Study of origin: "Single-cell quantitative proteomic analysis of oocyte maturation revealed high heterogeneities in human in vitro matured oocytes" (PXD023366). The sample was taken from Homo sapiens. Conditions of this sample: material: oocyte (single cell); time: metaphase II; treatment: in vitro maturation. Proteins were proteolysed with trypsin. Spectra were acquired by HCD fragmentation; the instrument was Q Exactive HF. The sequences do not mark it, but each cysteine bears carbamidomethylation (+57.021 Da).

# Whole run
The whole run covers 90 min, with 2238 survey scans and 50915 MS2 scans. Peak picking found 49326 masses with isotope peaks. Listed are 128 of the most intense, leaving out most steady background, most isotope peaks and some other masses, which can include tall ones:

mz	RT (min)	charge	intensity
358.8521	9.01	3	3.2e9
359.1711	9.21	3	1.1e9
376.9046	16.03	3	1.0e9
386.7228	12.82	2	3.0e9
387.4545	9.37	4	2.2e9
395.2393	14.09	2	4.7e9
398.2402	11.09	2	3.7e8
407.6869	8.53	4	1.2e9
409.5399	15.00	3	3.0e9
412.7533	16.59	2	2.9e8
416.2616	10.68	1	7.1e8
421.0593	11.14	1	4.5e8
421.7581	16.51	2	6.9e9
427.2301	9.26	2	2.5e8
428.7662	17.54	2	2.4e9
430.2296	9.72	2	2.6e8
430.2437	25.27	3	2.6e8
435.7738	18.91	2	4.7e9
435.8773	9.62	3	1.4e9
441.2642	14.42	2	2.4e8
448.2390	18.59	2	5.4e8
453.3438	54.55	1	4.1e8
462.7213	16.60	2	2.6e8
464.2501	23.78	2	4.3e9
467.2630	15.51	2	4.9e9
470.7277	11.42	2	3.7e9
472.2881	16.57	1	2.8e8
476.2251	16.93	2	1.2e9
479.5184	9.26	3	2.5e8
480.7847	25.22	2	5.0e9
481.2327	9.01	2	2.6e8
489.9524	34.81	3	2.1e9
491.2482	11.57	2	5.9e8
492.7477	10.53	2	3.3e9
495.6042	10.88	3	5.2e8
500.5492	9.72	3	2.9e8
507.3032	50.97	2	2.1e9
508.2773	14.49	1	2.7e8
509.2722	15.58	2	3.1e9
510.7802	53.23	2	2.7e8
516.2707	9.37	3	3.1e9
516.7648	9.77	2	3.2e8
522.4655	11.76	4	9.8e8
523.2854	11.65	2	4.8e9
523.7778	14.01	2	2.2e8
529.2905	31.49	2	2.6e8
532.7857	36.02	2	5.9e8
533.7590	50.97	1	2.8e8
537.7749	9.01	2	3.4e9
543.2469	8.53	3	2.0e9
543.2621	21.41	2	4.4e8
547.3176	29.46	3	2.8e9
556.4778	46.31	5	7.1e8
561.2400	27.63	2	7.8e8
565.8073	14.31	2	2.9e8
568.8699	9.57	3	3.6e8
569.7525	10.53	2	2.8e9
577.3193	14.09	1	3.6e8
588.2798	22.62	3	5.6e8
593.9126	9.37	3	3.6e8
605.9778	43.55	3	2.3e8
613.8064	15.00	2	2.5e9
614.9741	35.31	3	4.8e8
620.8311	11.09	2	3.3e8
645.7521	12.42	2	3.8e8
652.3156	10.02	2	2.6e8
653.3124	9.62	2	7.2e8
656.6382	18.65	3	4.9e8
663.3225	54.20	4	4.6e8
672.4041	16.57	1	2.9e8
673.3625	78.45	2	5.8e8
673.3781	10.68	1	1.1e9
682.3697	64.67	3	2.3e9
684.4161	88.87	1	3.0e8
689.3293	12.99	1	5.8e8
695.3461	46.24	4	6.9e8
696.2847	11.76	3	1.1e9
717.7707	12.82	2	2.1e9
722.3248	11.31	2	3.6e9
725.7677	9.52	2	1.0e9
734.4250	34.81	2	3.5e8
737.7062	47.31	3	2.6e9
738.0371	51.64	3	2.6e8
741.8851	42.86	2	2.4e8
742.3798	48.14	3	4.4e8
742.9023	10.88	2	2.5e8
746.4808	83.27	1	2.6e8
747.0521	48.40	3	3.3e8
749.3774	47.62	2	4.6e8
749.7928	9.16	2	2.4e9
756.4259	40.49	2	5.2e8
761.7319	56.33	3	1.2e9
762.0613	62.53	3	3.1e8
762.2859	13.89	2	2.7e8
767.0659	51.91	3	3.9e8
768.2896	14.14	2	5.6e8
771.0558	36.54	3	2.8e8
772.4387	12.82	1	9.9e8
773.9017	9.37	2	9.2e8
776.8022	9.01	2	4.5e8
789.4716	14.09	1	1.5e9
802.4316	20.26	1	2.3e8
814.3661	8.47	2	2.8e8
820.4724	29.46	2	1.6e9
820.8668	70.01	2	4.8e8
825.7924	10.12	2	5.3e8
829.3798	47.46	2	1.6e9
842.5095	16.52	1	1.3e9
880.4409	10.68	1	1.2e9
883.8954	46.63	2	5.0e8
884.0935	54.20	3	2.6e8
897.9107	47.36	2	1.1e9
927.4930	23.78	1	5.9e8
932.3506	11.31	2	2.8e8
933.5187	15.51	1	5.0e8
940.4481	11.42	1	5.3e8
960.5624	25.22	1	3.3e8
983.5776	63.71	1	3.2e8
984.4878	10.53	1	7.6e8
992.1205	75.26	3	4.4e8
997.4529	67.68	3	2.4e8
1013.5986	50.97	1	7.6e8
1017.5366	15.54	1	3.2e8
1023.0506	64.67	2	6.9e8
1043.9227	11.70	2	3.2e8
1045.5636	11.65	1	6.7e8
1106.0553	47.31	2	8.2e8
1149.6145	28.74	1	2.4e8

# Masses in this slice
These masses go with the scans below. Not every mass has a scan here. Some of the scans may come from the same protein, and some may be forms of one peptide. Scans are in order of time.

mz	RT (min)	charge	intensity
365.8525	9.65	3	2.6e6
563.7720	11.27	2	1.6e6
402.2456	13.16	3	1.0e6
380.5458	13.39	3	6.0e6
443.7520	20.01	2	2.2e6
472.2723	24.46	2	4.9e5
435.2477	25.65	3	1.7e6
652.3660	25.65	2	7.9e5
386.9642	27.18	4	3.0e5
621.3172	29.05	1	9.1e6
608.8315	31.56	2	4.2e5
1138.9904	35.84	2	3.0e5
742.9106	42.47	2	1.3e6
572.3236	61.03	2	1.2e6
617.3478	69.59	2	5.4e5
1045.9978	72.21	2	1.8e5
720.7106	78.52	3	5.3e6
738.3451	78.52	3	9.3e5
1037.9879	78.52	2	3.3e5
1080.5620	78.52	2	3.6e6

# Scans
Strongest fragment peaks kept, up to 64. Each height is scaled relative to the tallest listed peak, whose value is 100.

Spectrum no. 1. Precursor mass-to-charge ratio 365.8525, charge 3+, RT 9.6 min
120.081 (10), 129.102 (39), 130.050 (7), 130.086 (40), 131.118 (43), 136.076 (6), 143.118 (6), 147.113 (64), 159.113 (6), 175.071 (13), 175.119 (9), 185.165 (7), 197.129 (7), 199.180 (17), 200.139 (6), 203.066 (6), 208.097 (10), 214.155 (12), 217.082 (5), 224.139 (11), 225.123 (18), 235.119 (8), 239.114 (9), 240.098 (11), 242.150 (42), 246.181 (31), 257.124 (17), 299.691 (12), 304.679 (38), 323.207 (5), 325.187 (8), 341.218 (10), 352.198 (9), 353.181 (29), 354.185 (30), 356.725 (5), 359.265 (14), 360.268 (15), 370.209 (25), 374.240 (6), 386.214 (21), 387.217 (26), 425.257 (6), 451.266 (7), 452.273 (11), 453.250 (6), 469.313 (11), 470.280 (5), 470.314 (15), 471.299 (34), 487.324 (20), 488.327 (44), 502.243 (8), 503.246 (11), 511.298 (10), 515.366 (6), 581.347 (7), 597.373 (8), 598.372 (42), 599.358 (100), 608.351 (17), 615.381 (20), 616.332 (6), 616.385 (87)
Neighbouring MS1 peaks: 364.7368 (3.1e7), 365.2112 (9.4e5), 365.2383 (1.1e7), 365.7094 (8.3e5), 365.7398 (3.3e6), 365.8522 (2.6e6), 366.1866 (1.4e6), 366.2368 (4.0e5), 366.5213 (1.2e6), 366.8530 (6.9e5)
Peaks accounted for:
ion	m/z
y(1) +K	147.11
y(3) +NL	374.24
y(4) +H	511.30
y(5) +P	608.35
y(5)++	304.68
b(2) +DS	203.07
y(1)-H2O	129.10
y(1)-NH3	130.09
a(2)	175.07
Leading candidate: DSVADPHNLK
Estimated confidence: 0.99

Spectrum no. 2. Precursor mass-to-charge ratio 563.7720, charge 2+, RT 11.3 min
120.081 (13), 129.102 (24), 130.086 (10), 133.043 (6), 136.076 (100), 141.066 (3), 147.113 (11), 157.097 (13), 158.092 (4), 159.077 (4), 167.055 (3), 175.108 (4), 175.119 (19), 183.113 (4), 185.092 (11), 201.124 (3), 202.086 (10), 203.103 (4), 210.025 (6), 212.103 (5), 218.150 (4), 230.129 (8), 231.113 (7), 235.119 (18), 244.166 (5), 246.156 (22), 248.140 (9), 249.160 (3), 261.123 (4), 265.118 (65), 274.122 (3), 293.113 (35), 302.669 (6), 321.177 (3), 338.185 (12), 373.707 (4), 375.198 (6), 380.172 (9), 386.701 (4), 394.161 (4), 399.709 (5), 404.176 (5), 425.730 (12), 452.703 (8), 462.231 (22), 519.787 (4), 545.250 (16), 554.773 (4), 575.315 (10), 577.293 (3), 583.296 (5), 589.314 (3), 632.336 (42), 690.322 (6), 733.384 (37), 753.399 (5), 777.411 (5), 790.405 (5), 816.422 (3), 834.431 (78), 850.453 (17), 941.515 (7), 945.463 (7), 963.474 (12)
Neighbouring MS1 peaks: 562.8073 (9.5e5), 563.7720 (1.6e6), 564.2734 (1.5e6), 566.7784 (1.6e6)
Peaks accounted for:
ion	m/z
y(1) +R	175.12
y(2) +A	246.16
y(3) +E	375.20
y(4) +S	462.23
y(5) +L	575.32
y(6) +G	632.34
y(7) +T	733.38
y(8) +T	834.43
y(9) +E	963.47
b(2) +YE	293.11
b(3) +T	394.16
y(1)-NH3	158.09
y(8)-H2O	816.42
y(9)-H2O	945.46
a(2)	265.12
int(TG-H2O)	141.07
int(TG)	159.08
int(TT-CO)	175.11
int(LS-H2O)	183.11
int(TT-H2O)	185.09
int(LS)	201.12
int(TT)	203.10
Y immonium	136.08
Leading candidate: YETTGLSEAR
Estimated confidence: 0.99

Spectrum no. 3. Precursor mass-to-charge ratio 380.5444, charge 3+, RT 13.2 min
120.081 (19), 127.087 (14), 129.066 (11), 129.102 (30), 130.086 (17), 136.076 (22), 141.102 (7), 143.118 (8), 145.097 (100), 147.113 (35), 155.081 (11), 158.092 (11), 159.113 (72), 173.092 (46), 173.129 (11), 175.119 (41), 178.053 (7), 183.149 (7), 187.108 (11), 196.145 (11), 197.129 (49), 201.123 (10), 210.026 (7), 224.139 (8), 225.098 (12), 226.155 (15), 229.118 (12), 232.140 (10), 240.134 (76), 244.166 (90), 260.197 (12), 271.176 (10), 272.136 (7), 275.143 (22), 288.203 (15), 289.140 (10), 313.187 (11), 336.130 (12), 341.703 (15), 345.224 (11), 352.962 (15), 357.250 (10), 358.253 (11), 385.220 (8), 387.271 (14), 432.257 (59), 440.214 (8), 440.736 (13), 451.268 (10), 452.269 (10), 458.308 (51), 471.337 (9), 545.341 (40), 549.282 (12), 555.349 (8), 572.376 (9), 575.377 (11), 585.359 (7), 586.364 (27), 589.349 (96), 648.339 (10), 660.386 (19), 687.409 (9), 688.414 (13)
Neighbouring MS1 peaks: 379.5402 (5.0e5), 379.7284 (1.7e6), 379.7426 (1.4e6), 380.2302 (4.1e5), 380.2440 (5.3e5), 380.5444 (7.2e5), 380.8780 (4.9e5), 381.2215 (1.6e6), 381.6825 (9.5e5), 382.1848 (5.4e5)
Peaks accounted for:
ion	m/z
y(1) +R	175.12
y(2) +G	232.14
y(3) +L	345.22
y(4) +S	432.26
y(5) +L	545.34
y(6)++ +H	341.70
y(7)++ +S	385.22
y(1)-NH3	158.09
y(8)-H2O++	440.74
b(2)-H2O	224.14
b(4)-H2O	440.21
b(5)-H2O++	289.14
Leading candidate: QLESHLSLGR
Estimated confidence: 0.99
Probable second peptide in the scan: TAMAVLR, charge 2, m/z 381.22; its peaks: b(2) 173.09, y(2) 288.20, y(3) 387.27, y(4) 458.31, y(5) 589.35, y(6) 660.39

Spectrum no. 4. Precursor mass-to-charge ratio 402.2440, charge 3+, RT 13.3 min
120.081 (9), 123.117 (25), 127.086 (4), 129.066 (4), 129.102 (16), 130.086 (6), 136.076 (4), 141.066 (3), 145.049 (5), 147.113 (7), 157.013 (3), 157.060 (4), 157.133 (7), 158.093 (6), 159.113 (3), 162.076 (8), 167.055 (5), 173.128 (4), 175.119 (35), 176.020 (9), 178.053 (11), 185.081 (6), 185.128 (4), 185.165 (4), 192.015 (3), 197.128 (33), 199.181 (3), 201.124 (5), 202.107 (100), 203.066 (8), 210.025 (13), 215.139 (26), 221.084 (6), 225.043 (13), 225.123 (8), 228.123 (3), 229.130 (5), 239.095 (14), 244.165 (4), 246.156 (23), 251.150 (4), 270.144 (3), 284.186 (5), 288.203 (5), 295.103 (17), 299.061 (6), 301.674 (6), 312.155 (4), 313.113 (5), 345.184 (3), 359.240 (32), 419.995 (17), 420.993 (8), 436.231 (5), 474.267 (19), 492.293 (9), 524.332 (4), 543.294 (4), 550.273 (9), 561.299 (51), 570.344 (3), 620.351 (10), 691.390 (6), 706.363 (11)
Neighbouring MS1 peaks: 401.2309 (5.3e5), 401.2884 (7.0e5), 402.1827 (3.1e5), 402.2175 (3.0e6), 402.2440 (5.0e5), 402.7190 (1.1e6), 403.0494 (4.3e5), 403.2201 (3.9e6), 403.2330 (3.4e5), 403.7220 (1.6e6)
Peaks accounted for:
ion	m/z
y(1) +R	175.12
y(2) +L	288.20
y(4) +HV	524.33
y(1)-NH3	158.09
Leading candidate: NKDPILHVLR
Estimated confidence: 0.55

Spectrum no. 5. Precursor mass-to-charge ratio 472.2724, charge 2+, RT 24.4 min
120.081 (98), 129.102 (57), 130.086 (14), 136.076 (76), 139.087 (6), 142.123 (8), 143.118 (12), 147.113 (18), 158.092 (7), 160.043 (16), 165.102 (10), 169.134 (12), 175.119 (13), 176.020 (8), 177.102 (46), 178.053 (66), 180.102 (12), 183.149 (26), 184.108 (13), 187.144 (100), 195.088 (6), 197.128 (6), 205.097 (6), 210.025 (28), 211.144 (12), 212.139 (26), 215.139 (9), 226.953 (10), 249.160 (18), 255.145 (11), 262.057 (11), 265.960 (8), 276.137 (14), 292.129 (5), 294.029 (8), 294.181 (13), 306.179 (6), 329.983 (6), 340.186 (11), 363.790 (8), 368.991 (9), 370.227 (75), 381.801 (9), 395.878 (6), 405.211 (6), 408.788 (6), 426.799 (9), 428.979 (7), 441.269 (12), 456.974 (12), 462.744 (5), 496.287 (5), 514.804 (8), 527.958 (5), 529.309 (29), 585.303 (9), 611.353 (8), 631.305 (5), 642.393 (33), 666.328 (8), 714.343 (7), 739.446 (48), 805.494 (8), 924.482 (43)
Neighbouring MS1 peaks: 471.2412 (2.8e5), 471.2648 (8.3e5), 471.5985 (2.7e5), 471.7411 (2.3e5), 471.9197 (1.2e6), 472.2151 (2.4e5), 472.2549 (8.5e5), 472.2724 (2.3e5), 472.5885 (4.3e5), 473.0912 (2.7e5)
Peaks accounted for:
ion	m/z
y(1) +K	147.11
y(4) +ERP	529.31
y(5) +L	642.39
y(6) +P	739.45
y(6)++	370.23
b(2) +GF	205.10
y(1)-H2O	129.10
y(1)-NH3	130.09
a(2)	177.10
int(PLE)	340.19
int(PLER)	496.29
F immonium	120.08
Leading candidate: GFPLERPK
Estimated confidence: 0.95

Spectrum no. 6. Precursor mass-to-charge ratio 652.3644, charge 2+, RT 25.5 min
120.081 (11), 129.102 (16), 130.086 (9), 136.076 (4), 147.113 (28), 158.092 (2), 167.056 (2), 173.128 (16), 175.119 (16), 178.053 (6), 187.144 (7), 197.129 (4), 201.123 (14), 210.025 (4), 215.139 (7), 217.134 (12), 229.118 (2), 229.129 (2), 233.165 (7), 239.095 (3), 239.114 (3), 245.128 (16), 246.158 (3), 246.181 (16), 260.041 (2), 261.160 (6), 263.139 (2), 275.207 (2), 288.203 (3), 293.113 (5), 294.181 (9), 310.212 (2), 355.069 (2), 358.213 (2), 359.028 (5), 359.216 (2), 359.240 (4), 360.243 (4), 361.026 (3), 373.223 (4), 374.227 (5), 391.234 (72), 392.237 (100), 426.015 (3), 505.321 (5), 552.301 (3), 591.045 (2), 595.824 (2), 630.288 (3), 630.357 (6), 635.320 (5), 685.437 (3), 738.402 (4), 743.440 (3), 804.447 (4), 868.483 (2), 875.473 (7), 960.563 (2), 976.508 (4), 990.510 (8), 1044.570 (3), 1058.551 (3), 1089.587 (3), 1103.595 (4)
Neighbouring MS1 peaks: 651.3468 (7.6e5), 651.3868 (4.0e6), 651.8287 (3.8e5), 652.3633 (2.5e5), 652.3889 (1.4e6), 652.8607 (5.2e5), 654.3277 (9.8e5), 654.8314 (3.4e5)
Peaks accounted for:
ion	m/z
y(1) +K	147.11
y(2) +V	246.18
y(6)	738.40
y(8) +TH	976.51
y(9) +L	1089.59
y(10)++ +T	595.82
b(2) +IT	215.14
b(9)	1058.55
y(1)-H2O	129.10
y(1)-NH3	130.09
b(2)-H2O	197.13
b(3)-H2O	310.21
a(2)	187.14
Y immonium	136.08
Leading candidate: ITLTHTLYDVK
Estimated confidence: 0.90

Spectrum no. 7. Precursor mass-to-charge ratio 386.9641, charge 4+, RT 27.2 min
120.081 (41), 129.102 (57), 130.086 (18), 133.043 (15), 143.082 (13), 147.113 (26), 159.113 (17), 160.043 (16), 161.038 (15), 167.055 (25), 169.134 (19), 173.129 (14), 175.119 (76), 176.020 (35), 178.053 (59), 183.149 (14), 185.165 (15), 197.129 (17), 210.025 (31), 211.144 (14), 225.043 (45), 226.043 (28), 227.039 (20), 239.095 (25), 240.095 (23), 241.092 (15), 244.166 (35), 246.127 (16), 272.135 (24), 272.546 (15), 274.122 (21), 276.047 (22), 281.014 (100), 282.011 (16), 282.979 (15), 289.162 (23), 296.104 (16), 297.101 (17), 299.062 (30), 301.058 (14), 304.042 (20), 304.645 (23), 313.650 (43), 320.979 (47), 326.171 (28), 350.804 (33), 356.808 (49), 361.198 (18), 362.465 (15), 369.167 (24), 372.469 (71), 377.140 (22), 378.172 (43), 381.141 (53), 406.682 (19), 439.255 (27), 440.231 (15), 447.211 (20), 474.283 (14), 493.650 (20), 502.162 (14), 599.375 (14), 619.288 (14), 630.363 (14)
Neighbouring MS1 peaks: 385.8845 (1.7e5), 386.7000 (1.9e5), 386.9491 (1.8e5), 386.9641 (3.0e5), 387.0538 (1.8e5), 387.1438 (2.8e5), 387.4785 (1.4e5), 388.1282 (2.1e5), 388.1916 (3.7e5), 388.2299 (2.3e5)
Peaks accounted for:
ion	m/z
y(4)	447.21
y(8)++	440.23
b(2) +LP	211.14
b(4) +LD	439.26
a(2)	183.15
Leading candidate: LPLDINPVVHPHGH
Estimated confidence: 0.35

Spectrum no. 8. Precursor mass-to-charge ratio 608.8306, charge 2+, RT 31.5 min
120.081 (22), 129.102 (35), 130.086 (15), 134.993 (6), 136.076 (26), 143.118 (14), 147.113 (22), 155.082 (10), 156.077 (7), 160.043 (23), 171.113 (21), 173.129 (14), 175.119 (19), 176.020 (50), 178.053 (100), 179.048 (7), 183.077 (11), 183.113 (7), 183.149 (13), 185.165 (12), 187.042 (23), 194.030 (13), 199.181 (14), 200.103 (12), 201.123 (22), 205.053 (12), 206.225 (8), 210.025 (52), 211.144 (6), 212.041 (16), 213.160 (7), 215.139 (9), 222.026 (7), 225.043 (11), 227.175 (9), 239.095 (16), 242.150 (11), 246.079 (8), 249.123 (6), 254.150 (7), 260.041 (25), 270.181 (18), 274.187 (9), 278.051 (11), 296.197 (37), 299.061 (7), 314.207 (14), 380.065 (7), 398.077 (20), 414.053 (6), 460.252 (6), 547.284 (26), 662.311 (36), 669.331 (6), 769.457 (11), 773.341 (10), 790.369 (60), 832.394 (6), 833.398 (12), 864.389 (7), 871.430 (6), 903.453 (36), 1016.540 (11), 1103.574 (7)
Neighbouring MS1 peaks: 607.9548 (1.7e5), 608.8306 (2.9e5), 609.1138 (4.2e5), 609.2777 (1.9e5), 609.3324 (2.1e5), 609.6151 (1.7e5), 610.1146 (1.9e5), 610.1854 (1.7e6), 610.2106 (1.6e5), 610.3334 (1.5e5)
Peaks accounted for:
ion	m/z
y(1) +R	175.12
y(2) +V	274.19
y(4) +GE	460.25
y(5) +S	547.28
y(6) +D	662.31
y(7) +Q	790.37
y(8) +L	903.45
y(9) +L	1016.54
y(10) +S	1103.57
b(2) +LS	201.12
b(3) +L	314.21
y(7)-NH3	773.34
b(2)-H2O	183.11
b(3)-H2O	296.20
a(2)	173.13
Leading candidate: LSLLQDSGEVR
Estimated confidence: 0.99

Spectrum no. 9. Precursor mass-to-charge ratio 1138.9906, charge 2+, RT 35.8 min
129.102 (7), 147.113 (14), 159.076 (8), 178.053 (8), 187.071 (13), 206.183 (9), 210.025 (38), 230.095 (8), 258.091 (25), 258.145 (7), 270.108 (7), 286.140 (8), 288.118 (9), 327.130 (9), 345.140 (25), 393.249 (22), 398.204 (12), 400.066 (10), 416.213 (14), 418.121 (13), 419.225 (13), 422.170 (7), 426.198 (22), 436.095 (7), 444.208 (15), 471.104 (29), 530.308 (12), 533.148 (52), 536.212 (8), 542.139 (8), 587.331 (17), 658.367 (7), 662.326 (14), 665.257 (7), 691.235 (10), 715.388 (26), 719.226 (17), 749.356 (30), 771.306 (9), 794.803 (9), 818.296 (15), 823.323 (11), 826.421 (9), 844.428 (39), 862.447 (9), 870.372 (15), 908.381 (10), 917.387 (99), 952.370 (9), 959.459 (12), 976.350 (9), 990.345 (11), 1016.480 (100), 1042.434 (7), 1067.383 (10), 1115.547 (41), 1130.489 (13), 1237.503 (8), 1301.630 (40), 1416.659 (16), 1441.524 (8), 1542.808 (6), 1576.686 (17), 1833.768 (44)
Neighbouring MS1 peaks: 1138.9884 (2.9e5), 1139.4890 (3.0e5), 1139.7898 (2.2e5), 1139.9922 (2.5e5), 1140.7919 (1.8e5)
Peaks accounted for:
ion	m/z
y(1) +K	147.11
y(3) +FV	393.25
y(4) +H	530.31
y(5) +G	587.33
y(6) +A	658.37
y(7) +G	715.39
y(8) +E	844.43
y(9) +D	959.46
y(10) +G	1016.48
y(11) +V	1115.55
y(12) +W	1301.63
y(13) +D	1416.66
y(14) +C	1576.69
y(16) +PC	1833.77
y(16)++	917.39
b(3) +VGT	258.15
b(5) +GE	444.21
b(9)	976.35
y(8)-H2O	826.42
y(16)-H2O++	908.38
b(5)-H2O	426.20
a(2)	129.10
a(5)	416.21
int(GT)	159.08
int(GE)	187.07
int(PC-CO)	230.10
int(PC)	258.09
int(TGE-H2O)	270.11
int(TGE)	288.12
int(GTGE)	345.14
int(PCC)	418.12
int(CCD)	436.10
int(PCCD)	533.15
int(PCCDW)	719.23
int(PCCDWV)	818.30
Leading candidate: VGTGEPCCDWVGDEGAGHFVK
Estimated confidence: 0.99

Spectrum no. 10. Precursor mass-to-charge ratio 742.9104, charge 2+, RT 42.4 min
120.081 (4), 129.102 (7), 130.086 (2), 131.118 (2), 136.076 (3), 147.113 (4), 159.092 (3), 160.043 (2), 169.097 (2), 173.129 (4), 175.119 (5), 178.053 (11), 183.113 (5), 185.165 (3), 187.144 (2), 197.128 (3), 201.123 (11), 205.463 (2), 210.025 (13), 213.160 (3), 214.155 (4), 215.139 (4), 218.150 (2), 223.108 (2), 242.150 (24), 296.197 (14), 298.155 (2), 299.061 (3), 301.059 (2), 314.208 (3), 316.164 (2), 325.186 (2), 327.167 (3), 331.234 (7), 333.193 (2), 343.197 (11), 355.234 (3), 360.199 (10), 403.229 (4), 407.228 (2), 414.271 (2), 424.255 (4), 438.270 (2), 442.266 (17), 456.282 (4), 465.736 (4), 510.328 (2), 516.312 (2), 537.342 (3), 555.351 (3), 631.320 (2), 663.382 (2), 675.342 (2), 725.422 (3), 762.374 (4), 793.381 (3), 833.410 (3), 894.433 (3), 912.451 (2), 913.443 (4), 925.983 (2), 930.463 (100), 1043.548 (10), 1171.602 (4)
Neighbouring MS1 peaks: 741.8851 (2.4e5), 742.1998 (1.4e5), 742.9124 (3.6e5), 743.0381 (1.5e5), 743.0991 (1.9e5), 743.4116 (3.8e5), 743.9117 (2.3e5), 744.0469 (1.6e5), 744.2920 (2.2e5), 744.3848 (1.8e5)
Peaks accounted for:
ion	m/z
y(1) +R	175.12
y(3) +AN	360.20
y(6) +SLD	675.34
y(7) +S	762.37
y(8) +A	833.41
y(9) +P	930.46
y(9)++	465.74
y(10) +I	1043.55
y(11) +Q	1171.60
b(2) +VT	201.12
b(3) +L	314.21
b(4) +Q	442.27
b(5) +I	555.35
y(9)-H2O	912.45
y(9)-NH3	913.44
b(2)-H2O	183.11
b(3)-H2O	296.20
b(4)-H2O	424.26
b(5)-H2O	537.34
a(2)	173.13
a(4)	414.27
int(PA)	169.10
int(TL-CO)	187.14
int(TL-H2O)	197.13
int(LQ-CO)	214.16
int(TL)	215.14
int(LQ)	242.15
int(TLQ-H2O)	325.19
int(TLQ)	343.20
int(LQI)	355.23
int(TLQI)	456.28
Leading candidate: VTLQIPASSLDANR
Estimated confidence: 0.99

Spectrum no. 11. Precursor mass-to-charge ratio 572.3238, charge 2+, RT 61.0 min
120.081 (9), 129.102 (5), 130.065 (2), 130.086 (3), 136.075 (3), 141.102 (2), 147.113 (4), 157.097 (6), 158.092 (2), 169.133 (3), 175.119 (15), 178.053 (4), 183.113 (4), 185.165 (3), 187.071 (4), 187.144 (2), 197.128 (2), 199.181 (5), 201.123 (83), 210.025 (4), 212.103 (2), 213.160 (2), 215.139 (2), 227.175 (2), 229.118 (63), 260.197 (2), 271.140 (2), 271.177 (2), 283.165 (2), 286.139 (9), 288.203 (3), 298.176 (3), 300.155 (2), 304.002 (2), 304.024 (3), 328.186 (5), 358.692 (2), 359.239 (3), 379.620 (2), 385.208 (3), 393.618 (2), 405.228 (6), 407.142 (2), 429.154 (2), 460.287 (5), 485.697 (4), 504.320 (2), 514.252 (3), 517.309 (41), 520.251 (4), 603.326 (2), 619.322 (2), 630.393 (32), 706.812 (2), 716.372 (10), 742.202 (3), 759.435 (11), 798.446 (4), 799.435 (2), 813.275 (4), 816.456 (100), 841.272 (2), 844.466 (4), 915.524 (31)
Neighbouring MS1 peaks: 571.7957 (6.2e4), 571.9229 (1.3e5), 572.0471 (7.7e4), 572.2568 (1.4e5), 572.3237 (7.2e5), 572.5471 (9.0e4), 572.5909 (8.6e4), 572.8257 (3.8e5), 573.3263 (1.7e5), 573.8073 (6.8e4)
Peaks accounted for:
ion	m/z
y(1) +R	175.12
y(2) +L	288.20
y(3) +A	359.24
y(4) +T	460.29
y(5) +G	517.31
y(6) +L	630.39
y(7) +E	759.44
y(8) +G	816.46
y(9) +V	915.52
b(2) +DL	229.12
b(3) +V	328.19
b(4) +G	385.21
b(5) +E	514.25
y(1)-NH3	158.09
y(2)-NH3	271.18
y(8)-H2O	798.45
y(8)-NH3	799.44
a(2)	201.12
int(VG-CO)	129.10
int(VG)	157.10
int(LV-CO)	185.17
int(GE)	187.07
int(LV)	213.16
int(VGE)	286.14
int(GEL)	300.16
Leading candidate: DLVGELGTALR
Estimated confidence: 0.99

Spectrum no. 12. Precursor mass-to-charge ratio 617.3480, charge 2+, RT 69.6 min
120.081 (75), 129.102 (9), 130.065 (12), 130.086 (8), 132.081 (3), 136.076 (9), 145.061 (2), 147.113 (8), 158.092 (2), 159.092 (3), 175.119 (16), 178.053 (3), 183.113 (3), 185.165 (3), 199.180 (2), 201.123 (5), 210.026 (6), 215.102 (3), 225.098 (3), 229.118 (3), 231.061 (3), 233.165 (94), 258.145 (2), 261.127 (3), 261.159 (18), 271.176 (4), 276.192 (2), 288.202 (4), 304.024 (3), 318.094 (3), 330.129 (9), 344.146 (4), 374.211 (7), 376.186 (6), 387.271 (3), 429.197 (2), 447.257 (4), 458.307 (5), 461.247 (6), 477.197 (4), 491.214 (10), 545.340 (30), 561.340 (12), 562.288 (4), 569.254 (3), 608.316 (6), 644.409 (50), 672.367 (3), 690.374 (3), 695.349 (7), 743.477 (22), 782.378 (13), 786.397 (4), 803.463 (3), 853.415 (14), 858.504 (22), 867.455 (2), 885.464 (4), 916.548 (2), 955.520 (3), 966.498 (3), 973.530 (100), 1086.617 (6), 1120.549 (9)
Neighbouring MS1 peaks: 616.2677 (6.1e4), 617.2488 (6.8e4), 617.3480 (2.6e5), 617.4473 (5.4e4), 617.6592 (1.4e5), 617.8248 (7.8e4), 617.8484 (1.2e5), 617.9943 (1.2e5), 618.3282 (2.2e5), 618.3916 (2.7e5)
Peaks accounted for:
ion	m/z
y(1) +R	175.12
y(2) +L	288.20
y(3) +V	387.27
y(4) +A	458.31
y(5) +S	545.34
y(6) +V	644.41
y(7) +V	743.48
y(8) +D	858.50
y(9) +D	973.53
y(10) +I	1086.62
b(2) +FI	261.16
b(3) +D	376.19
b(4) +D	491.21
y(1)-NH3	158.09
y(2)-NH3	271.18
y(9)-H2O	955.52
a(2)	233.17
int(ID-CO)	201.12
int(DV)	215.10
int(ID)	229.12
int(DD)	231.06
int(VSA)	258.15
int(DDV)	330.13
int(IDD)	344.15
int(DDVV)	429.20
F immonium	120.08
Leading candidate: FIDDVVSAVLR
Estimated confidence: 0.99

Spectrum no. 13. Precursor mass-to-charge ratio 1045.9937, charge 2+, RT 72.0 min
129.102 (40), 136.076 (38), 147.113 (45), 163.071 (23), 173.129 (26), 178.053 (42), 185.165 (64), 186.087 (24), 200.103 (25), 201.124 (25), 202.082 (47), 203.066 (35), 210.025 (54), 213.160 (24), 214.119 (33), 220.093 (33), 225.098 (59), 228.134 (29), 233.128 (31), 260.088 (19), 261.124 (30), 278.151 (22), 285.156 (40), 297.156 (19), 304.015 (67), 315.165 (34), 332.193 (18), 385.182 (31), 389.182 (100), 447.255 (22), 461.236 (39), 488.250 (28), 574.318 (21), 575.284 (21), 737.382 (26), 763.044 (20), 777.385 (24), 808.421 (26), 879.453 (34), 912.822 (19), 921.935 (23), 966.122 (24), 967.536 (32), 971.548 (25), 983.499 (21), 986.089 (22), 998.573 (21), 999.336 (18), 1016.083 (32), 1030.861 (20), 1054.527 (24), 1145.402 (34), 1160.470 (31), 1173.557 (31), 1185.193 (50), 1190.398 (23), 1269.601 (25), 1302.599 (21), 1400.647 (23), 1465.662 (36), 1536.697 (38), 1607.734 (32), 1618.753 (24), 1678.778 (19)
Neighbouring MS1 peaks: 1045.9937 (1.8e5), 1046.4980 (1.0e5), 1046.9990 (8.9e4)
Peaks accounted for:
ion	m/z
y(1) +K	147.11
y(3) +NA	332.19
y(4) +E	461.24
y(5) +I	574.32
y(6) +Y	737.38
y(7) +A	808.42
y(8) +A	879.45
y(10) +YM	1173.56
y(11) +E	1302.60
y(12) +Y	1465.66
y(13) +A	1536.70
y(14) +A	1607.73
y(15) +A	1678.78
b(2) +VN	214.12
b(3) +A	285.16
y(1)-H2O	129.10
y(2)-NH3	201.12
y(3)-NH3	315.17
int(NAQA)	385.18
Y immonium	136.08
Leading candidate: VNAQAAAYEYMAAYIENAK
Estimated confidence: 0.99

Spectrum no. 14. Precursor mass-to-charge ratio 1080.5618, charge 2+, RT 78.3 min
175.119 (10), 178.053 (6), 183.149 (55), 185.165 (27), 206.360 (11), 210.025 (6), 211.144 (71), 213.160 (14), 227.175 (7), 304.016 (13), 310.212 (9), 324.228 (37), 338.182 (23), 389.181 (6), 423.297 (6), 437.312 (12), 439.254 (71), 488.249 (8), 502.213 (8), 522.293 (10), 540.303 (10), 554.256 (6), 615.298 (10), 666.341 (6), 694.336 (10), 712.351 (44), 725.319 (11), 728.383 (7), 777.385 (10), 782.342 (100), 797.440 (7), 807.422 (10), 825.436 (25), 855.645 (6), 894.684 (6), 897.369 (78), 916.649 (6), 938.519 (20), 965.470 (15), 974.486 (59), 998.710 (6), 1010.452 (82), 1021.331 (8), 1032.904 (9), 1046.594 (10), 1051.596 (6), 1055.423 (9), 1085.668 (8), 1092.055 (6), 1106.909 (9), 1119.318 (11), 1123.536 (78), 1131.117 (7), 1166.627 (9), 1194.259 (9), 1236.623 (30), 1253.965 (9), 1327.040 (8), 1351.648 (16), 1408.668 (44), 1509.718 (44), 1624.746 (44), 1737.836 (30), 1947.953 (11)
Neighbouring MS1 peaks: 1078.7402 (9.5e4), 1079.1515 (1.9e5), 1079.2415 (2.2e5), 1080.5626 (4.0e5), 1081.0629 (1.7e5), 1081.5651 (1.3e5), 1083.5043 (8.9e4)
Peaks accounted for:
ion	m/z
y(1) +R	175.12
y(2) +Y	338.18
y(4) +SE	554.26
y(6) +GN	725.32
y(7) +G	782.34
y(8) +D	897.37
y(9) +I	1010.45
y(10) +I	1123.54
y(11) +I	1236.62
y(12) +D	1351.65
y(13) +G	1408.67
y(14) +T	1509.72
y(15) +D	1624.75
y(16) +L	1737.84
y(18) +PL	1947.95
y(18)++	974.49
b(2) +LV	213.16
b(3) +P	310.21
b(4) +L	423.30
a(2)	185.17
int(PL-CO)	183.15
int(PL)	211.14
int(LL)	227.18
int(PLL)	324.23
int(PLLD)	439.25
int(PLLDT)	540.30
Leading candidate: LVPLLDTGDIIIDGGNSEYR
Estimated confidence: 0.99

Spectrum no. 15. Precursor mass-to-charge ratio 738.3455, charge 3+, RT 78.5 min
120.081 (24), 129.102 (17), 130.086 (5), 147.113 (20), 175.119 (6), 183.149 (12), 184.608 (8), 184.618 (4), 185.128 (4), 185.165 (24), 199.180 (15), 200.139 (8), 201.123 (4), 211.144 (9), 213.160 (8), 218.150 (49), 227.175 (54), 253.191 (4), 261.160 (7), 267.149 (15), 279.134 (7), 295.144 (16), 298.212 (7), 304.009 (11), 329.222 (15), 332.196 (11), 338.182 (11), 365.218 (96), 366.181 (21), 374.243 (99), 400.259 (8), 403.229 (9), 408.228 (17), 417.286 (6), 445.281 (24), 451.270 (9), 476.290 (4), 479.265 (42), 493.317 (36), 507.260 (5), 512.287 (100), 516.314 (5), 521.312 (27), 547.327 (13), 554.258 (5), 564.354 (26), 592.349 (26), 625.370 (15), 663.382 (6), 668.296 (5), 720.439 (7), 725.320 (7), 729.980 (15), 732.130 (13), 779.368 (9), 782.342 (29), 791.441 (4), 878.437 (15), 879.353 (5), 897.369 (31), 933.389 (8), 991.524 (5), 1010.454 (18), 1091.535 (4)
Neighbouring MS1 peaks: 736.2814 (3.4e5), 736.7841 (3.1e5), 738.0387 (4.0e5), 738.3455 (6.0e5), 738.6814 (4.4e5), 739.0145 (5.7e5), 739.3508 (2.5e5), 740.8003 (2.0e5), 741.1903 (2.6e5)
Peaks accounted for:
ion	m/z
y(1) +R	175.12
y(2) +Y	338.18
y(4) +SE	554.26
y(5) +N	668.30
y(6) +G	725.32
y(7) +G	782.34
y(8) +D	897.37
y(9) +I	1010.45
b(2) +LV	213.16
y(8)-H2O	879.35
a(2)	185.17
Leading candidate: LVPLLDTGDIIIDGGNSEYR with an iron(III) ion in place of three protons (+52.911 Da); the site is not settled
Estimated confidence: 0.40

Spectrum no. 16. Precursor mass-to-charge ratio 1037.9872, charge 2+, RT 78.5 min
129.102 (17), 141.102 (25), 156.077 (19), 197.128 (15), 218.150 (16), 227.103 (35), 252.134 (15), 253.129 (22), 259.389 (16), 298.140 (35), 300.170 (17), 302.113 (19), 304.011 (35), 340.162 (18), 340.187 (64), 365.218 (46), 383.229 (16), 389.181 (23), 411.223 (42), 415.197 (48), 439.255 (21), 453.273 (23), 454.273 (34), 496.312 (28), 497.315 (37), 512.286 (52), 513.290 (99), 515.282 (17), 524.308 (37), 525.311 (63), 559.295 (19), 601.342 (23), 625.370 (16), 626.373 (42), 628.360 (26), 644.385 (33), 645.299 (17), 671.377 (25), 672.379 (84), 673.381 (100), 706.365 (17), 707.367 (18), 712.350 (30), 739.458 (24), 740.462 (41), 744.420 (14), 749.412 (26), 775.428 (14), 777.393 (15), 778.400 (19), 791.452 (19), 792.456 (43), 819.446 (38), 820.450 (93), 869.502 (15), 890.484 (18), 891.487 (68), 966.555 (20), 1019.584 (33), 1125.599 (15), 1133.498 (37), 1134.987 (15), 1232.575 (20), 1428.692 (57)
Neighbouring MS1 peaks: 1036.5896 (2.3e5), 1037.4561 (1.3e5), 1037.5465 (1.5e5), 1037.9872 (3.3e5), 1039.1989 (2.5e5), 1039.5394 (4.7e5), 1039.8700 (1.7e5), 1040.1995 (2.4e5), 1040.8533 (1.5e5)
Peaks accounted for:
ion	m/z
y(1) +H	156.08
y(2) +P	253.13
y(3) +S	340.16
y(6) +TGF	645.30
y(11)	1133.50
y(12) +V	1232.58
y(14) +PV	1428.69
b(2) +IW	300.17
b(3) +D	415.20
Leading candidate: IWDMTPVVGCSLATGFSPH
Estimated confidence: 0.90

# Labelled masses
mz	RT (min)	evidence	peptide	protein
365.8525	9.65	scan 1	DSVADPHNLK	FAHD2A (or a close relative)
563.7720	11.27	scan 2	YETTGLSEAR	STXBP2
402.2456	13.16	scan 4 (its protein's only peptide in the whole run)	NKDPILHVLR (uncertain)	METTL26, if the peptide is right (rests on one peptide)
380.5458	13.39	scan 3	QLESHLSLGR	PEX11B
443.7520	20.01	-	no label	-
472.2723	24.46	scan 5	GFPLERPK	CS
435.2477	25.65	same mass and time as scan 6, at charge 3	ITLTHTLYDVK	KIF13B
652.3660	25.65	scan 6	ITLTHTLYDVK	KIF13B
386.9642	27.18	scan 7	LPLDINPVVHPHGH (only a guess)	TTLL12, if the peptide is right
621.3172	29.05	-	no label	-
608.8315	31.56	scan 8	LSLLQDSGEVR	EIF5A
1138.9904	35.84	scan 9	VGTGEPCCDWVGDEGAGHFVK	PGD
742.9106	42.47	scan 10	VTLQIPASSLDANR	KIF13B
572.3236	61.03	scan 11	DLVGELGTALR	FUCA1
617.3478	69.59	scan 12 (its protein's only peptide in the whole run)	FIDDVVSAVLR	PCYOX1L (rests on one peptide)
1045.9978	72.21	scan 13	VNAQAAAYEYMAAYIENAK	COPS5
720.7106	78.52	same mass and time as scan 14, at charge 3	LVPLLDTGDIIIDGGNSEYR	PGD
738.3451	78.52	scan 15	LVPLLDTGDIIIDGGNSEYR plus an iron(III) ion in place of three protons (+52.911 Da), site not determined (only a guess)	PGD, if the peptide is right
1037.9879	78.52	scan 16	IWDMTPVVGCSLATGFSPH	WDFY1
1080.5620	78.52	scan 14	LVPLLDTGDIIIDGGNSEYR	PGD

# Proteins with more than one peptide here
- Scans 6 and 10: 2 peptides of Kinesin-like protein KIF13B (KIF13B, Q9NQT8). These scans cover residues 228-238 and 715-728 of its 1826 residues.
- Scans 9 and 14: 2 peptides of 6-phosphogluconate dehydrogenase, decarboxylating (PGD, P52209). These scans cover residues 88-107 and 164-184 of its 483 residues. Scan 15 may belong here too.